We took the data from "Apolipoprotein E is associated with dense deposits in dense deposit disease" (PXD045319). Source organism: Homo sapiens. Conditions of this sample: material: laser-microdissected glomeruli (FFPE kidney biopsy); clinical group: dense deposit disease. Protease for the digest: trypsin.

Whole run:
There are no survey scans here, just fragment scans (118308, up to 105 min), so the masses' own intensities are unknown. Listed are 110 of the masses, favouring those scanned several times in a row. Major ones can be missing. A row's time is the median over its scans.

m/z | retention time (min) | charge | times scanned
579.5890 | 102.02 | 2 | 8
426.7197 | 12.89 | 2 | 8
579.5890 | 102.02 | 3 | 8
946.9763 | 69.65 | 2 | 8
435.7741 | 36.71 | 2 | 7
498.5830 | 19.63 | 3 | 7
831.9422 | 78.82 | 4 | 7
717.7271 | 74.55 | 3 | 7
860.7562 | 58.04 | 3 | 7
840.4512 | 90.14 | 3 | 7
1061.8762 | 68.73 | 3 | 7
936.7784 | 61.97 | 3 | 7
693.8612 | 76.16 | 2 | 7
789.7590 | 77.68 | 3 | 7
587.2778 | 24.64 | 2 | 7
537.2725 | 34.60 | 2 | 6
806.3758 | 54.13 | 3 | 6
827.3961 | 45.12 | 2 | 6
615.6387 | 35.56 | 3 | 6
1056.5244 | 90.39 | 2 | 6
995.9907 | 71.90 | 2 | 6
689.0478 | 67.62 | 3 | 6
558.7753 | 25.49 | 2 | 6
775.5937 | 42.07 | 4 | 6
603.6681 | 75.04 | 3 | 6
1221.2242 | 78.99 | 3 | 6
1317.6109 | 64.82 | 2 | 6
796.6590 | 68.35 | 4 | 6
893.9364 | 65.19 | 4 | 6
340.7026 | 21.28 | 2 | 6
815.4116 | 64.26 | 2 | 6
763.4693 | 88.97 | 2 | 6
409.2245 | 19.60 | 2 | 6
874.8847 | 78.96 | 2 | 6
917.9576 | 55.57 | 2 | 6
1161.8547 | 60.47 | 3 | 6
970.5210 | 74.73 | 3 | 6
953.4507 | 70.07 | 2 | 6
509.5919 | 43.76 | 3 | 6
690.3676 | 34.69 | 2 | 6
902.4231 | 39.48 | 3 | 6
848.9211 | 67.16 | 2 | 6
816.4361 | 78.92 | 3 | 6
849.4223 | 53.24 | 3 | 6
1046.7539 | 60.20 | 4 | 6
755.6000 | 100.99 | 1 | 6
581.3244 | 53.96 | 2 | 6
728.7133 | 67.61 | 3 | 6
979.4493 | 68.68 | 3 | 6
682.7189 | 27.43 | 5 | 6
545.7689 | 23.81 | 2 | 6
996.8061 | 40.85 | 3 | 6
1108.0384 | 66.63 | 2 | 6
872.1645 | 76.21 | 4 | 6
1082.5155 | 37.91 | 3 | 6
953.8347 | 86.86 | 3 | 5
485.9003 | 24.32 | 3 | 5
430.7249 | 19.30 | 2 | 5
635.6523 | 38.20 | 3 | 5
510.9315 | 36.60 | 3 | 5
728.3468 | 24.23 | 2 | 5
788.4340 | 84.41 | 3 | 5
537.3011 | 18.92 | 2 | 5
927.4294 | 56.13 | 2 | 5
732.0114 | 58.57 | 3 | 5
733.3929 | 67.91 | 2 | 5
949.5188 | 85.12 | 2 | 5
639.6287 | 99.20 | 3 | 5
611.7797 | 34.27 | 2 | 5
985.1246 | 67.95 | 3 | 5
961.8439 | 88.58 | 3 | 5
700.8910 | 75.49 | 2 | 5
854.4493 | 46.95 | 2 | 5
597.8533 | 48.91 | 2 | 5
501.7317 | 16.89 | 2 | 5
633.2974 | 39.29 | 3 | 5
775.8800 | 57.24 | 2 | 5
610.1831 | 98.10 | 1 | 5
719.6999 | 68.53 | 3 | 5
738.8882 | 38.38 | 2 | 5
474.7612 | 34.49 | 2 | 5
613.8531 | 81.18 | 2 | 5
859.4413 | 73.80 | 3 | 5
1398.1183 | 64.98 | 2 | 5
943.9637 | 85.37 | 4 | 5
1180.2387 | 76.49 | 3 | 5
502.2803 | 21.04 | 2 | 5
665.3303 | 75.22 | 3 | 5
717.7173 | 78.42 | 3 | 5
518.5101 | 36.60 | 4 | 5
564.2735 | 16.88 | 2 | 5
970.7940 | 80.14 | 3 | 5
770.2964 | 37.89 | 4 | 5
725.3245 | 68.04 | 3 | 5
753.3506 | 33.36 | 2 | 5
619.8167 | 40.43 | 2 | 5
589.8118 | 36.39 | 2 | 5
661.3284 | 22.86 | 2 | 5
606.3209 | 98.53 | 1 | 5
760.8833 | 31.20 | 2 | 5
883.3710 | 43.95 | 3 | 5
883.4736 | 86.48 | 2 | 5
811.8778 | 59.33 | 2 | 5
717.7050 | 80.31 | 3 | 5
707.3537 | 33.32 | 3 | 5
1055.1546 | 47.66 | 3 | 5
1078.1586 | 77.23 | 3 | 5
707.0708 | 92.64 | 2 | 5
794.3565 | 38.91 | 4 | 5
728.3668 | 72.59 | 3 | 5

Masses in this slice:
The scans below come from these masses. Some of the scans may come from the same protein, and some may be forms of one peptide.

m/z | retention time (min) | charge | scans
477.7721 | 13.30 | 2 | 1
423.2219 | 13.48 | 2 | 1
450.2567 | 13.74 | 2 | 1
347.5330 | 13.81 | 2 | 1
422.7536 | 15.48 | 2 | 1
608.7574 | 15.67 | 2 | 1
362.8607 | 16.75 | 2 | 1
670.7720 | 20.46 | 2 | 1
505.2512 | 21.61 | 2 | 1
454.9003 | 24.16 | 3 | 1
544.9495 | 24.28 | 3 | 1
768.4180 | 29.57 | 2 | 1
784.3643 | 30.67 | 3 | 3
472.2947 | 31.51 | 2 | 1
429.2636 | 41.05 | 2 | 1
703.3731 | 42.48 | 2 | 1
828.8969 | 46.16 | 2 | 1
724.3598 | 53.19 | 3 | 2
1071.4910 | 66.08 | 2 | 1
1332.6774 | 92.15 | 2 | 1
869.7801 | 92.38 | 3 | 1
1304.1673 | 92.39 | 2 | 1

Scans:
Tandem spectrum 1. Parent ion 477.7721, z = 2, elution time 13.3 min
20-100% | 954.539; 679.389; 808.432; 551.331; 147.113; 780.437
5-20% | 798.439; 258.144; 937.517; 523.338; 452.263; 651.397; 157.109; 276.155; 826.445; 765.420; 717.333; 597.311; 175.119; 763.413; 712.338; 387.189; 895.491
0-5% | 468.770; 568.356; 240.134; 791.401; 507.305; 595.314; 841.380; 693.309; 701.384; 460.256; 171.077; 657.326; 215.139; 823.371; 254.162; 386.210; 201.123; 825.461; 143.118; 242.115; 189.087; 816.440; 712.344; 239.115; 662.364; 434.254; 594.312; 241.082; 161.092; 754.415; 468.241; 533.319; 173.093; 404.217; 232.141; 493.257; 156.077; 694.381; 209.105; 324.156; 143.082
Best hit: RPPTVQEK
Confidence: 0.99
Source protein: Envoplakin (EVPL, Q92817)
Fragment assignments: 147.113 y1, 201.123 internal-TV, 254.162 b2, 258.144 y2-H2O, 276.155 y2, 387.189 y3-NH3, 404.217 y3, 434.254 b4-H2O, 452.263 b4, 468.770 precursor-H2O++, 523.338 a5, 533.319 b5-H2O, 551.331 b5, 651.397 a6, 662.364 b6-NH3, 679.389 b6, 701.384 y6, 780.437 a7, 791.401 b7-NH3, 798.439 y7, 808.432 b7, 954.539 precursor

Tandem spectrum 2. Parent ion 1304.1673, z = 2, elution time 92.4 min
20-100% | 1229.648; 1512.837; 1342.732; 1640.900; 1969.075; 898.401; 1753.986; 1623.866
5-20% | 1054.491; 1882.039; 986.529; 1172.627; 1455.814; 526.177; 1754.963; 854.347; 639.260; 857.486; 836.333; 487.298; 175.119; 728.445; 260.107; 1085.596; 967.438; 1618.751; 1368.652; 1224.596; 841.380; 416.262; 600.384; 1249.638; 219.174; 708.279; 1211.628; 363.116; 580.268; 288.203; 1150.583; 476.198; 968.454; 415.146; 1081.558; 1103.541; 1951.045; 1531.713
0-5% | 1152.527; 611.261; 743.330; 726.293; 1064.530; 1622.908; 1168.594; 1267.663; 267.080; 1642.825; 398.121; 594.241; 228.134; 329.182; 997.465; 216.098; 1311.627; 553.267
Best hit: YCMQLSQIQGLIGSVEEQLAQLR
Confidence: 0.99
Source protein: Keratin, type I cytoskeletal 16 (KRT16, P08779) (or a close relative), a common contaminant
Fragment assignments: 175.119 y1, 216.098 internal-SQ, 260.107 internal-MQ, 267.080 b2, 288.203 y2, 329.182 internal-QLS, 363.116 internal-CMQ, 398.121 b3, 416.262 y3, 476.198 internal-CMQL, 487.298 y4, 526.177 b4, 600.384 y5, 639.260 b5, 708.279 b6-H2O, 726.293 b6, 728.445 y6, 854.347 b7, 857.486 y7, 967.438 b8, 986.529 y8, 1085.596 y9, 1152.527 b10, 1172.627 y10, 1211.628 y11-H2O, 1229.648 y11, 1342.732 y12, 1455.814 y13, 1512.837 y14, 1623.866 y15-NH3, 1640.900 y15, 1753.986 y16, 1882.039 y17, 1951.045 y18-H2O, 1969.075 y18

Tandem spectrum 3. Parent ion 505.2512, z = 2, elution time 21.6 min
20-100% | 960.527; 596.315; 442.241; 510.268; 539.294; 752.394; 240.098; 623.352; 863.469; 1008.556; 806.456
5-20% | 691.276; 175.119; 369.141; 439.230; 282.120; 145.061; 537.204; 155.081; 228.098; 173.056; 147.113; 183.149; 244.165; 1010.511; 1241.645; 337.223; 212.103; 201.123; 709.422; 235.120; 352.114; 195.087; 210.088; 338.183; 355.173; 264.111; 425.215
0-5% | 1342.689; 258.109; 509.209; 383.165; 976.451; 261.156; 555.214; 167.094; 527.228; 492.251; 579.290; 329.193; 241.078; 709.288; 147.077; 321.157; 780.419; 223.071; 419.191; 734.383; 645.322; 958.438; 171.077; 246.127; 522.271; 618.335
Best hit: EQEIATYR
Confidence: 0.99
Source protein: Keratin, type I cytoskeletal 16 (KRT16, P08779) (or a close relative), a common contaminant
Fragment assignments: 175.119 y1, 240.098 b2-H2O, 258.109 b2, 321.157 y2-NH3, 338.183 y2, 369.141 b3-H2O, 439.230 y3, 510.268 y4, 623.352 y5, 734.383 y6-H2O, 752.394 y6

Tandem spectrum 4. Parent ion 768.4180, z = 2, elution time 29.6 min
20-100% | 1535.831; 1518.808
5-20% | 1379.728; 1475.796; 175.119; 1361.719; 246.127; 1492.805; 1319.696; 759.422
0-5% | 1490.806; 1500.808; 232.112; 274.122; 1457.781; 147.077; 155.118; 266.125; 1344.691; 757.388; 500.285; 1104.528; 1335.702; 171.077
Best hit: TRLEQEIATYRR
Confidence: 0.90
Source protein: Keratin, type I cytoskeletal 16 (KRT16, P08779) (or a close relative), a common contaminant
Fragment assignments: 175.119 y1, 500.285 b4, 757.388 b6, 759.422 precursor-H2O++, 1344.691 b11-NH3, 1361.719 b11, 1535.831 precursor

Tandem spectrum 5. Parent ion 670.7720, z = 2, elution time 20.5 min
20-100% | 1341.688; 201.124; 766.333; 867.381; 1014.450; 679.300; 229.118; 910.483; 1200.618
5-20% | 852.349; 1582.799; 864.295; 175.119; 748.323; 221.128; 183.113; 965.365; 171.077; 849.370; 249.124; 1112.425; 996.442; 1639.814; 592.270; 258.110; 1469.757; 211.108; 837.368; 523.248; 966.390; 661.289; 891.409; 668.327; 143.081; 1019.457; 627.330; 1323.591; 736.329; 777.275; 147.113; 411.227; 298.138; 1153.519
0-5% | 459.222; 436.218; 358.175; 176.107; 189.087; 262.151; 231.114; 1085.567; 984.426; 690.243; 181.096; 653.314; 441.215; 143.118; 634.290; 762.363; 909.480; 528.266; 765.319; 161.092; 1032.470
Best hit: EVFTSSS(ph)SSSSR
Confidence: 0.95
Source protein: Keratin, type I cytoskeletal 16 (KRT16, P08779) (or a close relative), a common contaminant
Fragment assignments: 161.092 internal-TS-CO, 171.077 internal-TS-H2O, 175.119 y1, 189.087 internal-TS, 201.124 a2, 211.108 b2-H2O, 221.128 internal-FT-CO, 229.118 b2, 231.114 internal-FT-H2O, 249.124 internal-FT, 262.151 y2, 358.175 b3-H2O, 436.218 y4, 459.222 b4-H2O, 523.248 y5, 592.270 y6-H3PO4, 679.300 y7-H3PO4, 690.243 y6, 766.333 y8-H3PO4, 777.275 y7, 867.381 y9-H3PO4, 965.365 y9, 1014.450 y10-H3PO4, 1112.425 y10

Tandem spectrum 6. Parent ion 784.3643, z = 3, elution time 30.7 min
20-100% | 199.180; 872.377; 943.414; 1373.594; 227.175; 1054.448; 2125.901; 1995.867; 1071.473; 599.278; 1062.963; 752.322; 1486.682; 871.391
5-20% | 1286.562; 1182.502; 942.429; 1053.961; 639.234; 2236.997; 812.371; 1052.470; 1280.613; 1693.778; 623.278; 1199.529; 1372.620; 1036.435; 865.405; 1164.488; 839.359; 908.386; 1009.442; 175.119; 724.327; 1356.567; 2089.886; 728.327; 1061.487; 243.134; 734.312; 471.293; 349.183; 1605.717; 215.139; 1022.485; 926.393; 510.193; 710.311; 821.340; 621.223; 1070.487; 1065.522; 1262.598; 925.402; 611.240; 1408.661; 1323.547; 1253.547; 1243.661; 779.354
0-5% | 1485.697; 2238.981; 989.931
Best hit: LLEGEDAHLSSQQASGQ(deam)SYSSR
Confidence: 0.98
Source protein: Keratin, type I cytoskeletal 16 (KRT16, P08779) (or a close relative), a common contaminant
Fragment assignments: 175.119 y1, 199.180 a2, 215.139 internal-LE-CO, 227.175 b2, 243.134 internal-LE, 349.183 y3, 599.278 y5, 710.311 y6-H2O, 728.327 y6, 865.405 b8, 872.377 y8, 925.402 y9-H2O, 926.393 y9-NH3, 943.414 y9, 989.931 y19-NH3++, 1053.961 y20-H2O++, 1054.448 y10-NH3, 1062.963 y20++, 1065.522 b10, 1071.473 y10, 1182.502 y11-NH3, 1199.529 y11, 1262.598 b12-H2O, 1280.613 b12, 1286.562 y12, 1356.567 y13-NH3, 1373.594 y13, 1408.661 b13, 1486.682 y14, 1605.717 y15-H2O, 1995.867 y19

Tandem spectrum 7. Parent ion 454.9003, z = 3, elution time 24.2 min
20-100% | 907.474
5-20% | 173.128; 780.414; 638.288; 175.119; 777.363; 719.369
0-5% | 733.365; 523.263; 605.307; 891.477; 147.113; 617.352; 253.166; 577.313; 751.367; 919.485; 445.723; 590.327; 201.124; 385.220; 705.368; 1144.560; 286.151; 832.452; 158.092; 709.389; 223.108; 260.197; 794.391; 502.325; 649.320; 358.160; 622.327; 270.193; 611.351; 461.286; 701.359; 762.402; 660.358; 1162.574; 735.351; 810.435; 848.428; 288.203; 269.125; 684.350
Best hit: SLENSLEETKGR
Confidence: 0.99
Source protein: Keratin, type I cytoskeletal 16 (KRT16, P08779) (or a close relative), a common contaminant
Fragment assignments: 158.092 y1-NH3, 173.128 a2, 175.119 y1, 201.124 b2, 461.286 y4, 590.327 y5, 701.359 y6-H2O, 719.369 y6, 832.452 y7, 919.485 y8, 1144.560 y10-H2O, 1162.574 y10

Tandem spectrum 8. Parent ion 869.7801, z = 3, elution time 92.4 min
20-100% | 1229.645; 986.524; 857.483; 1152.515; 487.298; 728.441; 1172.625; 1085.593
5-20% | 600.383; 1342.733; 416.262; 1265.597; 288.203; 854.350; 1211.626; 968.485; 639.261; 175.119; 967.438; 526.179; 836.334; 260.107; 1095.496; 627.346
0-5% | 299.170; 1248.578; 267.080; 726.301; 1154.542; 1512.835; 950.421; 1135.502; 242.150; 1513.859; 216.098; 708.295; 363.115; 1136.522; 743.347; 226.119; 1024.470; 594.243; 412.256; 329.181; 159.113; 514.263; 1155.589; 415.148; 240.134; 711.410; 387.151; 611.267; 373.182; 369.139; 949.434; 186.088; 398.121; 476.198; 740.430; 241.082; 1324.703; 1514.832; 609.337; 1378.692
The same neutral mass as scan 2, in a different charge state and at about the same time. The peaks in common include scan 2's y6, y7, y8, y9, y10, y11, y12 and y14.
Best hit: YCMQLSQIQGLIGSVEEQLAQLR
Confidence: 0.99
Source protein: Keratin, type I cytoskeletal 16 (KRT16, P08779) (or a close relative), a common contaminant
Fragment assignments: 175.119 y1, 186.088 internal-QG, 216.098 internal-SQ, 242.150 internal-QL, 260.107 internal-MQ, 267.080 b2, 288.203 y2, 299.170 internal-IQG, 329.181 internal-QLS, 363.115 internal-CMQ, 369.139 internal-EEQ-H2O, 387.151 internal-EEQ, 398.121 b3, 412.256 internal-IQGL, 416.262 y3, 476.198 internal-CMQL, 487.298 y4, 526.179 b4, 600.383 y5, 611.267 a5, 639.261 b5, 711.410 y6-NH3, 726.301 b6, 728.441 y6, 854.350 b7, 857.483 y7, 949.434 b8-H2O, 967.438 b8, 986.524 y8, 1085.593 y9, 1095.496 b9, 1152.515 b10, 1172.625 y10, 1211.626 y11-H2O, 1229.645 y11, 1248.578 b11-NH3, 1265.597 b11, 1342.733 y12, 1378.692 b12, 1512.835 y14

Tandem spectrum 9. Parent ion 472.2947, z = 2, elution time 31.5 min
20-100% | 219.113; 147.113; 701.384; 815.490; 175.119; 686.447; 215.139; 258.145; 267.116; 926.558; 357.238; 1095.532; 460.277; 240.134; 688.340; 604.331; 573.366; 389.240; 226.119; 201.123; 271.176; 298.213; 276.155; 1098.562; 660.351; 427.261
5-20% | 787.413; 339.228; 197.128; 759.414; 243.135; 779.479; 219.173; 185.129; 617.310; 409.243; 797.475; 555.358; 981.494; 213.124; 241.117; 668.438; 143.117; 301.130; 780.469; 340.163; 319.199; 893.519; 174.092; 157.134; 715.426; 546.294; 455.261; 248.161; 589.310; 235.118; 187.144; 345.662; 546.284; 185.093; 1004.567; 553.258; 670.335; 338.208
Best hit: KELLALEK
Confidence: 0.99
Source protein: Envoplakin (EVPL, Q92817)
Fragment assignments: 147.113 y1, 240.134 b2-H2O, 241.117 b2-NH3, 258.145 b2, 276.155 y2, 298.213 internal-LLA, 389.240 y3, 460.277 y4, 555.358 b5, 573.366 y5, 668.438 b6, 686.447 y6, 797.475 b7, 815.490 y7

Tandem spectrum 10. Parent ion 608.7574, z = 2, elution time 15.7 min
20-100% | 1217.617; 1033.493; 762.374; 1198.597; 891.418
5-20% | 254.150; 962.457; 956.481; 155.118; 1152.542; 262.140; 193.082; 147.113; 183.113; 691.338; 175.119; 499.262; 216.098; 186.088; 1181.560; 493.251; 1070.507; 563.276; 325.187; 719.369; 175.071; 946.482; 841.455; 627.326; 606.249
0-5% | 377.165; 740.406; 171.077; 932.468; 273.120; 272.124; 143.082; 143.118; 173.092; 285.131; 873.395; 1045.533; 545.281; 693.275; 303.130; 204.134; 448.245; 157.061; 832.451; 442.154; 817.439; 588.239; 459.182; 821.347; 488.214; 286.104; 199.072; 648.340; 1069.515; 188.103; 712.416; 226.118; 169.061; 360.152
Best hit: QSSSSFSQGQSS
Confidence: 0.70
Could also be: anything else (prob. 0.30)
Source protein: Keratin, type I cytoskeletal 16 (KRT16, P08779) (or a close relative), a common contaminant, if the peptide is right
Fragment assignments: 175.071 y2-H2O, 188.103 a2, 193.082 y2, 199.072 b2-NH3, 216.098 b2, 286.104 b3-NH3, 303.130 b3, 360.152 y4-H2O, 459.182 b5-H2O, 488.214 y5-H2O, 606.249 b6-H2O, 693.275 b7-H2O, 821.347 b8-H2O

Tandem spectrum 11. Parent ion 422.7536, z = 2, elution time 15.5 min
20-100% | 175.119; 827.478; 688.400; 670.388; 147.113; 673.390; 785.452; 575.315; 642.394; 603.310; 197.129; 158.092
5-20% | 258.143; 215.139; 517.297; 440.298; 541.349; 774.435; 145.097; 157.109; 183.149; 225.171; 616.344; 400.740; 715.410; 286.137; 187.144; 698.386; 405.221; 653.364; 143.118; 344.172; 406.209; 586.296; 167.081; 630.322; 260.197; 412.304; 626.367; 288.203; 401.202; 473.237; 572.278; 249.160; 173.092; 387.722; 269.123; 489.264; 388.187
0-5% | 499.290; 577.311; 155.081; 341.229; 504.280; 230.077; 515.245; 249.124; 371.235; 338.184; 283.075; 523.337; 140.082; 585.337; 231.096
Best hit: RLAVTER
Confidence: 0.99
Source protein: Envoplakin (EVPL, Q92817)
Fragment assignments: 157.109 y1-H2O, 158.092 y1-NH3, 175.119 y1, 341.229 b3, 388.187 y3-NH3, 401.202 internal-AVTE, 412.304 a4, 440.298 b4, 504.280 y4, 523.337 b5-H2O, 541.349 b5, 575.315 y5, 642.394 a6, 653.364 b6-NH3, 670.388 b6, 688.400 y6

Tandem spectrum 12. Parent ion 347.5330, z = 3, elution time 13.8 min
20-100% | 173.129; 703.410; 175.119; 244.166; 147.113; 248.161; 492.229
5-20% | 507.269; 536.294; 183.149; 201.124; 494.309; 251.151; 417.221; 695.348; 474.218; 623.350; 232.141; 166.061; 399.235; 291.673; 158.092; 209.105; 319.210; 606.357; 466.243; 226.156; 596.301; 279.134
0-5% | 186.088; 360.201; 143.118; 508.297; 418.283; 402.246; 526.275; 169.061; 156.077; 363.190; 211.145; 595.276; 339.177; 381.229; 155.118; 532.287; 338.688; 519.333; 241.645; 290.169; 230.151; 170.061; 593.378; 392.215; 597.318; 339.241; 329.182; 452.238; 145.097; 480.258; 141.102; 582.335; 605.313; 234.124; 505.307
Best hit: RIEHLGSTK
Confidence: 0.75
Could also be: anything else (prob. 0.25)
Source protein: Tensin-2 (TNS2, Q63HR2), if the peptide is right
Fragment assignments: 147.113 y1, 230.151 y2-H2O, 248.161 y2, 381.229 b3-H2O, 392.215 y4, 399.235 b3, 508.297 a4, 536.294 b4

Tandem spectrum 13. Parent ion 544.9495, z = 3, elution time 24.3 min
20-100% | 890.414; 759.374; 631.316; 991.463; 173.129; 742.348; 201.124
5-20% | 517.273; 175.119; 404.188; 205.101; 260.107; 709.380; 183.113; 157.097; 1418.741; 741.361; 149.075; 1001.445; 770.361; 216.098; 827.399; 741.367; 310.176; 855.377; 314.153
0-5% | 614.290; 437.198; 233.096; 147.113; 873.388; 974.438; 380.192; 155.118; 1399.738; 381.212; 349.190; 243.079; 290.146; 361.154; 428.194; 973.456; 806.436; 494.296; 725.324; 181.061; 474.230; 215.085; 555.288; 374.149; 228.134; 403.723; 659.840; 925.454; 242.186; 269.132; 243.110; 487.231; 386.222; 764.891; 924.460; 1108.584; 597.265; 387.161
Best hit: SQVRPSDGPSQIAYK
Confidence: 0.90
Source protein: Envoplakin (EVPL, Q92817)
Fragment assignments: 147.113 y1, 216.098 b2, 310.176 y2, 381.212 y3, 403.723 y7++, 494.296 y4, 659.840 y12++, 709.380 y6, 764.891 y14-NH3++, 806.436 y7, 827.399 b8, 924.460 b9, 1399.738 y13-H2O
Looks chimeric with: VTMQNLNDR, 2+, precursor 545.77. Ions: 175.119 y1, 201.124 b2, 290.146 y2, 404.188 y3, 517.273 y4, 631.316 y5, 759.374 y6, 890.414 y7, 991.463 y8

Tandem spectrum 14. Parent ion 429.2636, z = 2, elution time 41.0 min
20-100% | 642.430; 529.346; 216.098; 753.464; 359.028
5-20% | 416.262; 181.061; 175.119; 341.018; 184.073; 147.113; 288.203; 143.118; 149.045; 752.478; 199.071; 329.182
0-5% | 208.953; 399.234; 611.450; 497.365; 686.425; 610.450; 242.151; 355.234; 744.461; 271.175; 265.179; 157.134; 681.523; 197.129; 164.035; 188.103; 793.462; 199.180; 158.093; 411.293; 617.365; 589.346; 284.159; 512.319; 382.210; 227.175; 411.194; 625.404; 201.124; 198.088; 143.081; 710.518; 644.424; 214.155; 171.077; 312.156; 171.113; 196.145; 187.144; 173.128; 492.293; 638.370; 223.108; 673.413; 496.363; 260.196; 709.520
Best hit: SQLLQLR
Confidence: 0.99
Source protein: Envoplakin (EVPL, Q92817)
Fragment assignments: 158.093 y1-NH3, 175.119 y1, 188.103 a2, 198.088 b2-H2O, 199.071 b2-NH3, 199.180 internal-LL-CO, 214.155 internal-QL-CO, 216.098 b2, 227.175 internal-LL, 242.151 internal-QL, 265.179 y4++, 271.175 y2-NH3, 288.203 y2, 312.156 b3-NH3, 329.182 b3, 355.234 internal-QLL, 399.234 y3-NH3, 416.262 y3, 512.319 y4-NH3, 529.346 y4, 625.404 y5-NH3, 642.430 y5, 753.464 y6-NH3

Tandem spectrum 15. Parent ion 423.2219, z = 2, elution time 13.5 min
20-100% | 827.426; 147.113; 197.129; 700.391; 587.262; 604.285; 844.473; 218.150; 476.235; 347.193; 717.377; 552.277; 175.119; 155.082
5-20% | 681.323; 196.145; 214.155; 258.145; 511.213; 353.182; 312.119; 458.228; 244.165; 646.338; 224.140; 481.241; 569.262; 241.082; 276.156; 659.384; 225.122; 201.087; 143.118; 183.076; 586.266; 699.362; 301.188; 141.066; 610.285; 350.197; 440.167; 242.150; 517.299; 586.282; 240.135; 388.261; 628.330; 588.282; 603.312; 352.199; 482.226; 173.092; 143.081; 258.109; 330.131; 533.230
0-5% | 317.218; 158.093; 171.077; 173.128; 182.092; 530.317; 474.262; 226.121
Best hit: QAEEAVAK
Confidence: 0.99
Source protein: Envoplakin (EVPL, Q92817)
Fragment assignments: 147.113 y1, 182.092 b2-H2O, 183.076 b2-NH3, 218.150 y2, 242.150 internal-AVA, 312.119 b3-NH3, 317.218 y3, 330.131 internal-AEE, 511.213 b5-H2O, 517.299 y5, 610.285 b6-H2O, 628.330 y6-H2O, 646.338 y6, 681.323 b7-H2O, 699.362 y7-H2O, 717.377 y7

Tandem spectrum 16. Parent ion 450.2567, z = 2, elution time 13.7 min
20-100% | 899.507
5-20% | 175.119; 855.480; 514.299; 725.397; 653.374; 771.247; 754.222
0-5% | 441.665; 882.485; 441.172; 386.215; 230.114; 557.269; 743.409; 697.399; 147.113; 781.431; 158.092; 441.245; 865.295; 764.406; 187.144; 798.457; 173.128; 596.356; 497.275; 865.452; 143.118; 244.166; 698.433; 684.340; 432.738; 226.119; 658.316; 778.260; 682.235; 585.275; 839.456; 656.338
Best hit: TQRPLER
Confidence: 0.98
Source protein: Envoplakin (EVPL, Q92817)
Fragment assignments: 158.092 y1-NH3, 175.119 y1, 230.114 b2, 386.215 b3, 497.275 y4-NH3, 514.299 y4, 596.356 b5, 653.374 y5-NH3, 697.399 a6, 725.397 b6, 781.431 y6-NH3, 798.457 y6, 899.507 precursor

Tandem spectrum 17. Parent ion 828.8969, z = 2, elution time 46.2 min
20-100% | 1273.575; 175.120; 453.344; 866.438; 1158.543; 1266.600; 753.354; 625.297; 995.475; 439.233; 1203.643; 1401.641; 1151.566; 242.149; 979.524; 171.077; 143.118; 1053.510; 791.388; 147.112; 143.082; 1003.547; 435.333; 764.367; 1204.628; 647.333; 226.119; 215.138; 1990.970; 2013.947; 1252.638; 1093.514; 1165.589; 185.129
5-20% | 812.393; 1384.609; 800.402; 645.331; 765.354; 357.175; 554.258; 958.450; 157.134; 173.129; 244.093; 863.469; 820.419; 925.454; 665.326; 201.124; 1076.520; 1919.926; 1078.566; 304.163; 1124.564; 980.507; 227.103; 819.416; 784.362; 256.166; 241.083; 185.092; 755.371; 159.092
Best hit: AALQDYELQADTYR
Confidence: 0.99
Source protein: Envoplakin (EVPL, Q92817)
Fragment assignments: 143.082 b2, 175.120 y1, 256.166 b3, 357.175 internal-LQD, 439.233 y3, 554.258 y4, 625.297 y5, 753.354 y6, 866.438 y7, 995.475 y8, 1158.543 y9, 1273.575 y10, 1384.609 y11-NH3, 1401.641 y11

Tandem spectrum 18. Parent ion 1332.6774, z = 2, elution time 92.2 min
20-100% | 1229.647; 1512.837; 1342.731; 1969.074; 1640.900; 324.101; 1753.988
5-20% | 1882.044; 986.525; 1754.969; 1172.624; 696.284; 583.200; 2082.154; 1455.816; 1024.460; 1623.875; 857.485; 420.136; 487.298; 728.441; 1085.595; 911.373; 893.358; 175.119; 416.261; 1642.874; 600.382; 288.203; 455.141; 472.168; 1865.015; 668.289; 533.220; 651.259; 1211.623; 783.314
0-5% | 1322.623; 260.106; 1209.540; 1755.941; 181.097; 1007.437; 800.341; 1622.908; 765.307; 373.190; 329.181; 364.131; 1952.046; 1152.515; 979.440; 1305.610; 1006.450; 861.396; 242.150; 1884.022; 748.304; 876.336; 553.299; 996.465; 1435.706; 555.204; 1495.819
Against scan 2, this peptide measures about 57.02 Da heavier. The peaks in common include that scan's y11, y12, y13, y14, y15, y16, y17 and y18. Shifted by that mass: that scan's b2 to 324.101, b3 to 455.141, b4 to 583.200, b5 to 696.284, b6 to 783.314.
Best hit: YC(cam)MQLSQIQGLIGSVEEQLAQLR
Confidence: 0.99
Source protein: Keratin, type I cytoskeletal 16 (KRT16, P08779) (or a close relative), a common contaminant
Fragment assignments: 175.119 y1, 242.150 internal-QL, 260.106 internal-MQ, 288.203 y2, 324.101 b2, 329.181 internal-QLS, 373.190 internal-MQL, 416.261 y3, 420.136 internal-C(cam)MQ, 455.141 b3, 487.298 y4, 533.220 internal-C(cam)MQL, 555.204 a4, 583.200 b4, 600.382 y5, 668.289 a5, 696.284 b5, 728.441 y6, 765.307 b6-H2O, 783.314 b6, 857.485 y7, 893.358 b7-H2O, 911.373 b7, 986.525 y8, 996.465 a8, 1006.450 b8-H2O, 1007.437 b8-NH3, 1024.460 b8, 1085.595 y9, 1152.515 b9, 1172.624 y10, 1209.540 b10, 1229.647 y11, 1322.623 b11, 1342.731 y12, 1435.706 b12, 1455.816 y13, 1495.819 y14-NH3, 1512.837 y14, 1623.875 y15-NH3, 1640.900 y15, 1753.988 y16, 1865.015 y17-NH3, 1882.044 y17, 1952.046 y18-NH3, 1969.074 y18, 2082.154 y19

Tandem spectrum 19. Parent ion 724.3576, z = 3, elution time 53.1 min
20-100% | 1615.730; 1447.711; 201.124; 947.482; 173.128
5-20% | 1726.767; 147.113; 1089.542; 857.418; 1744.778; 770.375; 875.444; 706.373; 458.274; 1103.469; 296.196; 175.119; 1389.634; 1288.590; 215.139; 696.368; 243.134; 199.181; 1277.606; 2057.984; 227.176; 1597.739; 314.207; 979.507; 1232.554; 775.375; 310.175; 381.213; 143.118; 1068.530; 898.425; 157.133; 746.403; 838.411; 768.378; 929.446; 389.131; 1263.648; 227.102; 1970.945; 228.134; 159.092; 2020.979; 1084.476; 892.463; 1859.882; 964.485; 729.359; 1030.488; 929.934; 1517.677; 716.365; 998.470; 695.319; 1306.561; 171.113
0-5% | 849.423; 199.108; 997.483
Best hit: ISILEPETGKDMSPYEAYK
Confidence: 0.99
Source protein: Envoplakin (EVPL, Q92817)
Fragment assignments: 147.113 y1, 173.128 a2, 199.108 internal-EP-CO, 199.181 internal-IL-CO, 201.124 b2, 215.139 internal-LE-CO, 227.102 internal-EP, 227.176 internal-IL, 243.134 internal-LE, 296.196 b3-H2O, 310.175 y2, 314.207 b3, 381.213 y3, 695.319 y12++, 770.375 y6, 857.418 y7, 929.446 y16++, 1103.469 y9, 1288.590 y11, 1389.634 y12, 1597.739 y14-H2O, 1615.730 y14, 1726.767 y15-H2O, 1744.778 y15, 1970.945 y17, 2057.984 y18

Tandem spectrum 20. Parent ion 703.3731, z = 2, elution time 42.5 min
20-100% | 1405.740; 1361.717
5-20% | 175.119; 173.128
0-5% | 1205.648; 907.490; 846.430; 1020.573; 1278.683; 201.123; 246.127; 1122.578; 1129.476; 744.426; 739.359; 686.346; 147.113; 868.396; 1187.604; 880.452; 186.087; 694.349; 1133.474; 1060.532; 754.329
Best hit: (+26)-TRLEQEIATYR
Confidence: 0.35
Could also be: anything else (prob. 0.65)
Source protein: Keratin, type I cytoskeletal 16 (KRT16, P08779) (or a close relative), a common contaminant, if the peptide is right
Fragment assignments: 175.119 y1, 880.452 y7, 1122.578 y9, 1278.683 y10, 1405.740 precursor

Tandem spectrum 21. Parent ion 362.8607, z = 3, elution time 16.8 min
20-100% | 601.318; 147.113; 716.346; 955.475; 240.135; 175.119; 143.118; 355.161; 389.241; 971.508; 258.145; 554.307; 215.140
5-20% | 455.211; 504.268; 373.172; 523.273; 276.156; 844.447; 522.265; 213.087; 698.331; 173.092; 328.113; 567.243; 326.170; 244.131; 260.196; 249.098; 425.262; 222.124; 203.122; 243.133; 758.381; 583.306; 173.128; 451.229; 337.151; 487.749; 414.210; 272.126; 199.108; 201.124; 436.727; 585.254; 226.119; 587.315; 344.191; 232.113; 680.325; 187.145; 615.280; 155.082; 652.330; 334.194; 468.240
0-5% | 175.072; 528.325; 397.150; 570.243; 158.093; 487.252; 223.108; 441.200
Best hit: LEKDPDLEK
Confidence: 0.99
Source protein: Envoplakin (EVPL, Q92817)
Fragment assignments: 147.113 y1, 213.087 internal-DP, 215.140 a2, 243.133 b2, 244.131 internal-KD, 258.145 y2-H2O, 276.156 y2, 326.170 internal-PDL, 328.113 internal-DPD, 355.161 internal-EKD-H2O, 373.172 internal-EKD, 389.241 y3, 414.210 y7-NH3++, 441.200 internal-DPDL, 455.211 internal-PDLE, 468.240 b4-H2O, 487.252 y8++, 504.268 y4, 583.306 b5, 601.318 y5, 680.325 b6-H2O, 698.331 b6, 716.346 y6, 844.447 y7, 955.475 y8-H2O

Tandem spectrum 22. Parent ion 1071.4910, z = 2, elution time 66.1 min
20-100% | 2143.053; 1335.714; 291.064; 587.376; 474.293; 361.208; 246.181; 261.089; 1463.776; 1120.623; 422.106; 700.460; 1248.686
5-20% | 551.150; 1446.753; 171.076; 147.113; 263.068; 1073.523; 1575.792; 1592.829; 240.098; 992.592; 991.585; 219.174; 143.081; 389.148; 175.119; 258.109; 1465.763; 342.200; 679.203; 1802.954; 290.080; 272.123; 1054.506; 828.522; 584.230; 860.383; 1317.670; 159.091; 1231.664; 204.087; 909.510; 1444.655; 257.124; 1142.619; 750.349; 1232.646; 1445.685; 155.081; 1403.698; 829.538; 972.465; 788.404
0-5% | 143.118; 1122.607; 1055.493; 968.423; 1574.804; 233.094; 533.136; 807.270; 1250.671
Best hit: unidentified

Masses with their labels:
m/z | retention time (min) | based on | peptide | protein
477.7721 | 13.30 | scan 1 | RPPTVQEK | EVPL
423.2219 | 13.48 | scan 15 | QAEEAVAK | EVPL
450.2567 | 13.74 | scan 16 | TQRPLER | EVPL
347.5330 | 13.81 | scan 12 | RIEHLGSTK (uncertain) | TNS2, if the peptide is right
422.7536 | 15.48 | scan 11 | RLAVTER | EVPL
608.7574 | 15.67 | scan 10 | QSSSSFSQGQSS (uncertain) | KRT16 (or a close relative), a contaminant, if the peptide is right
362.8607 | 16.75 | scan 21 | LEKDPDLEK | EVPL
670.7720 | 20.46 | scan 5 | EVFTSSS(ph)SSSSR | KRT16 (or a close relative), a contaminant
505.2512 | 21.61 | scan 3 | EQEIATYR | KRT16 (or a close relative), a contaminant
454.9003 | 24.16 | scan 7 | SLENSLEETKGR | KRT16 (or a close relative), a contaminant
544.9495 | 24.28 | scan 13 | SQVRPSDGPSQIAYK | EVPL
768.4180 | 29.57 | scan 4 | TRLEQEIATYRR | KRT16 (or a close relative), a contaminant
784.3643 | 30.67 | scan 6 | LLEGEDAHLSSQQASGQ(deam)SYSSR | KRT16 (or a close relative), a contaminant
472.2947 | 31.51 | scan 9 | KELLALEK | EVPL
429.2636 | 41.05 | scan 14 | SQLLQLR | EVPL
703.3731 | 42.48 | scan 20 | (+26)-TRLEQEIATYR (only a guess) | KRT16 (or a close relative), a contaminant, if the peptide is right
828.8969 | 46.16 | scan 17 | AALQDYELQADTYR | EVPL
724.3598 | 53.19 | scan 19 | ISILEPETGKDMSPYEAYK | EVPL
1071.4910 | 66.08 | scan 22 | not assigned | -
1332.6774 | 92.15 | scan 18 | YC(cam)MQLSQIQGLIGSVEEQLAQLR | KRT16 (or a close relative), a contaminant
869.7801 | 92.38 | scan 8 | YCMQLSQIQGLIGSVEEQLAQLR | KRT16 (or a close relative), a contaminant
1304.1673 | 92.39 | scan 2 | YCMQLSQIQGLIGSVEEQLAQLR | KRT16 (or a close relative), a contaminant

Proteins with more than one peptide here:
- Scans 1, 9, 11, 13, 14, 15, 16, 17, 19 and 21: 10 peptides of Envoplakin (EVPL, Q92817). These scans cover residues 384-390, 772-786, 816-829, 940-953, 1058-1065, 1108-1115, 1452-1459, 1468-1476 and 1686-1704 of its 2033 residues.
- Scans 2, 3, 4, 5, 6, 7, 8 and 18: 6 peptides of Keratin, type I cytoskeletal 16 (KRT16, P08779), a common contaminant. These scans cover residues 356-390 and 408-453 of its 473 residues. 3 of the peptides could also come from a close relative. Scans 10 and 20 may belong here too.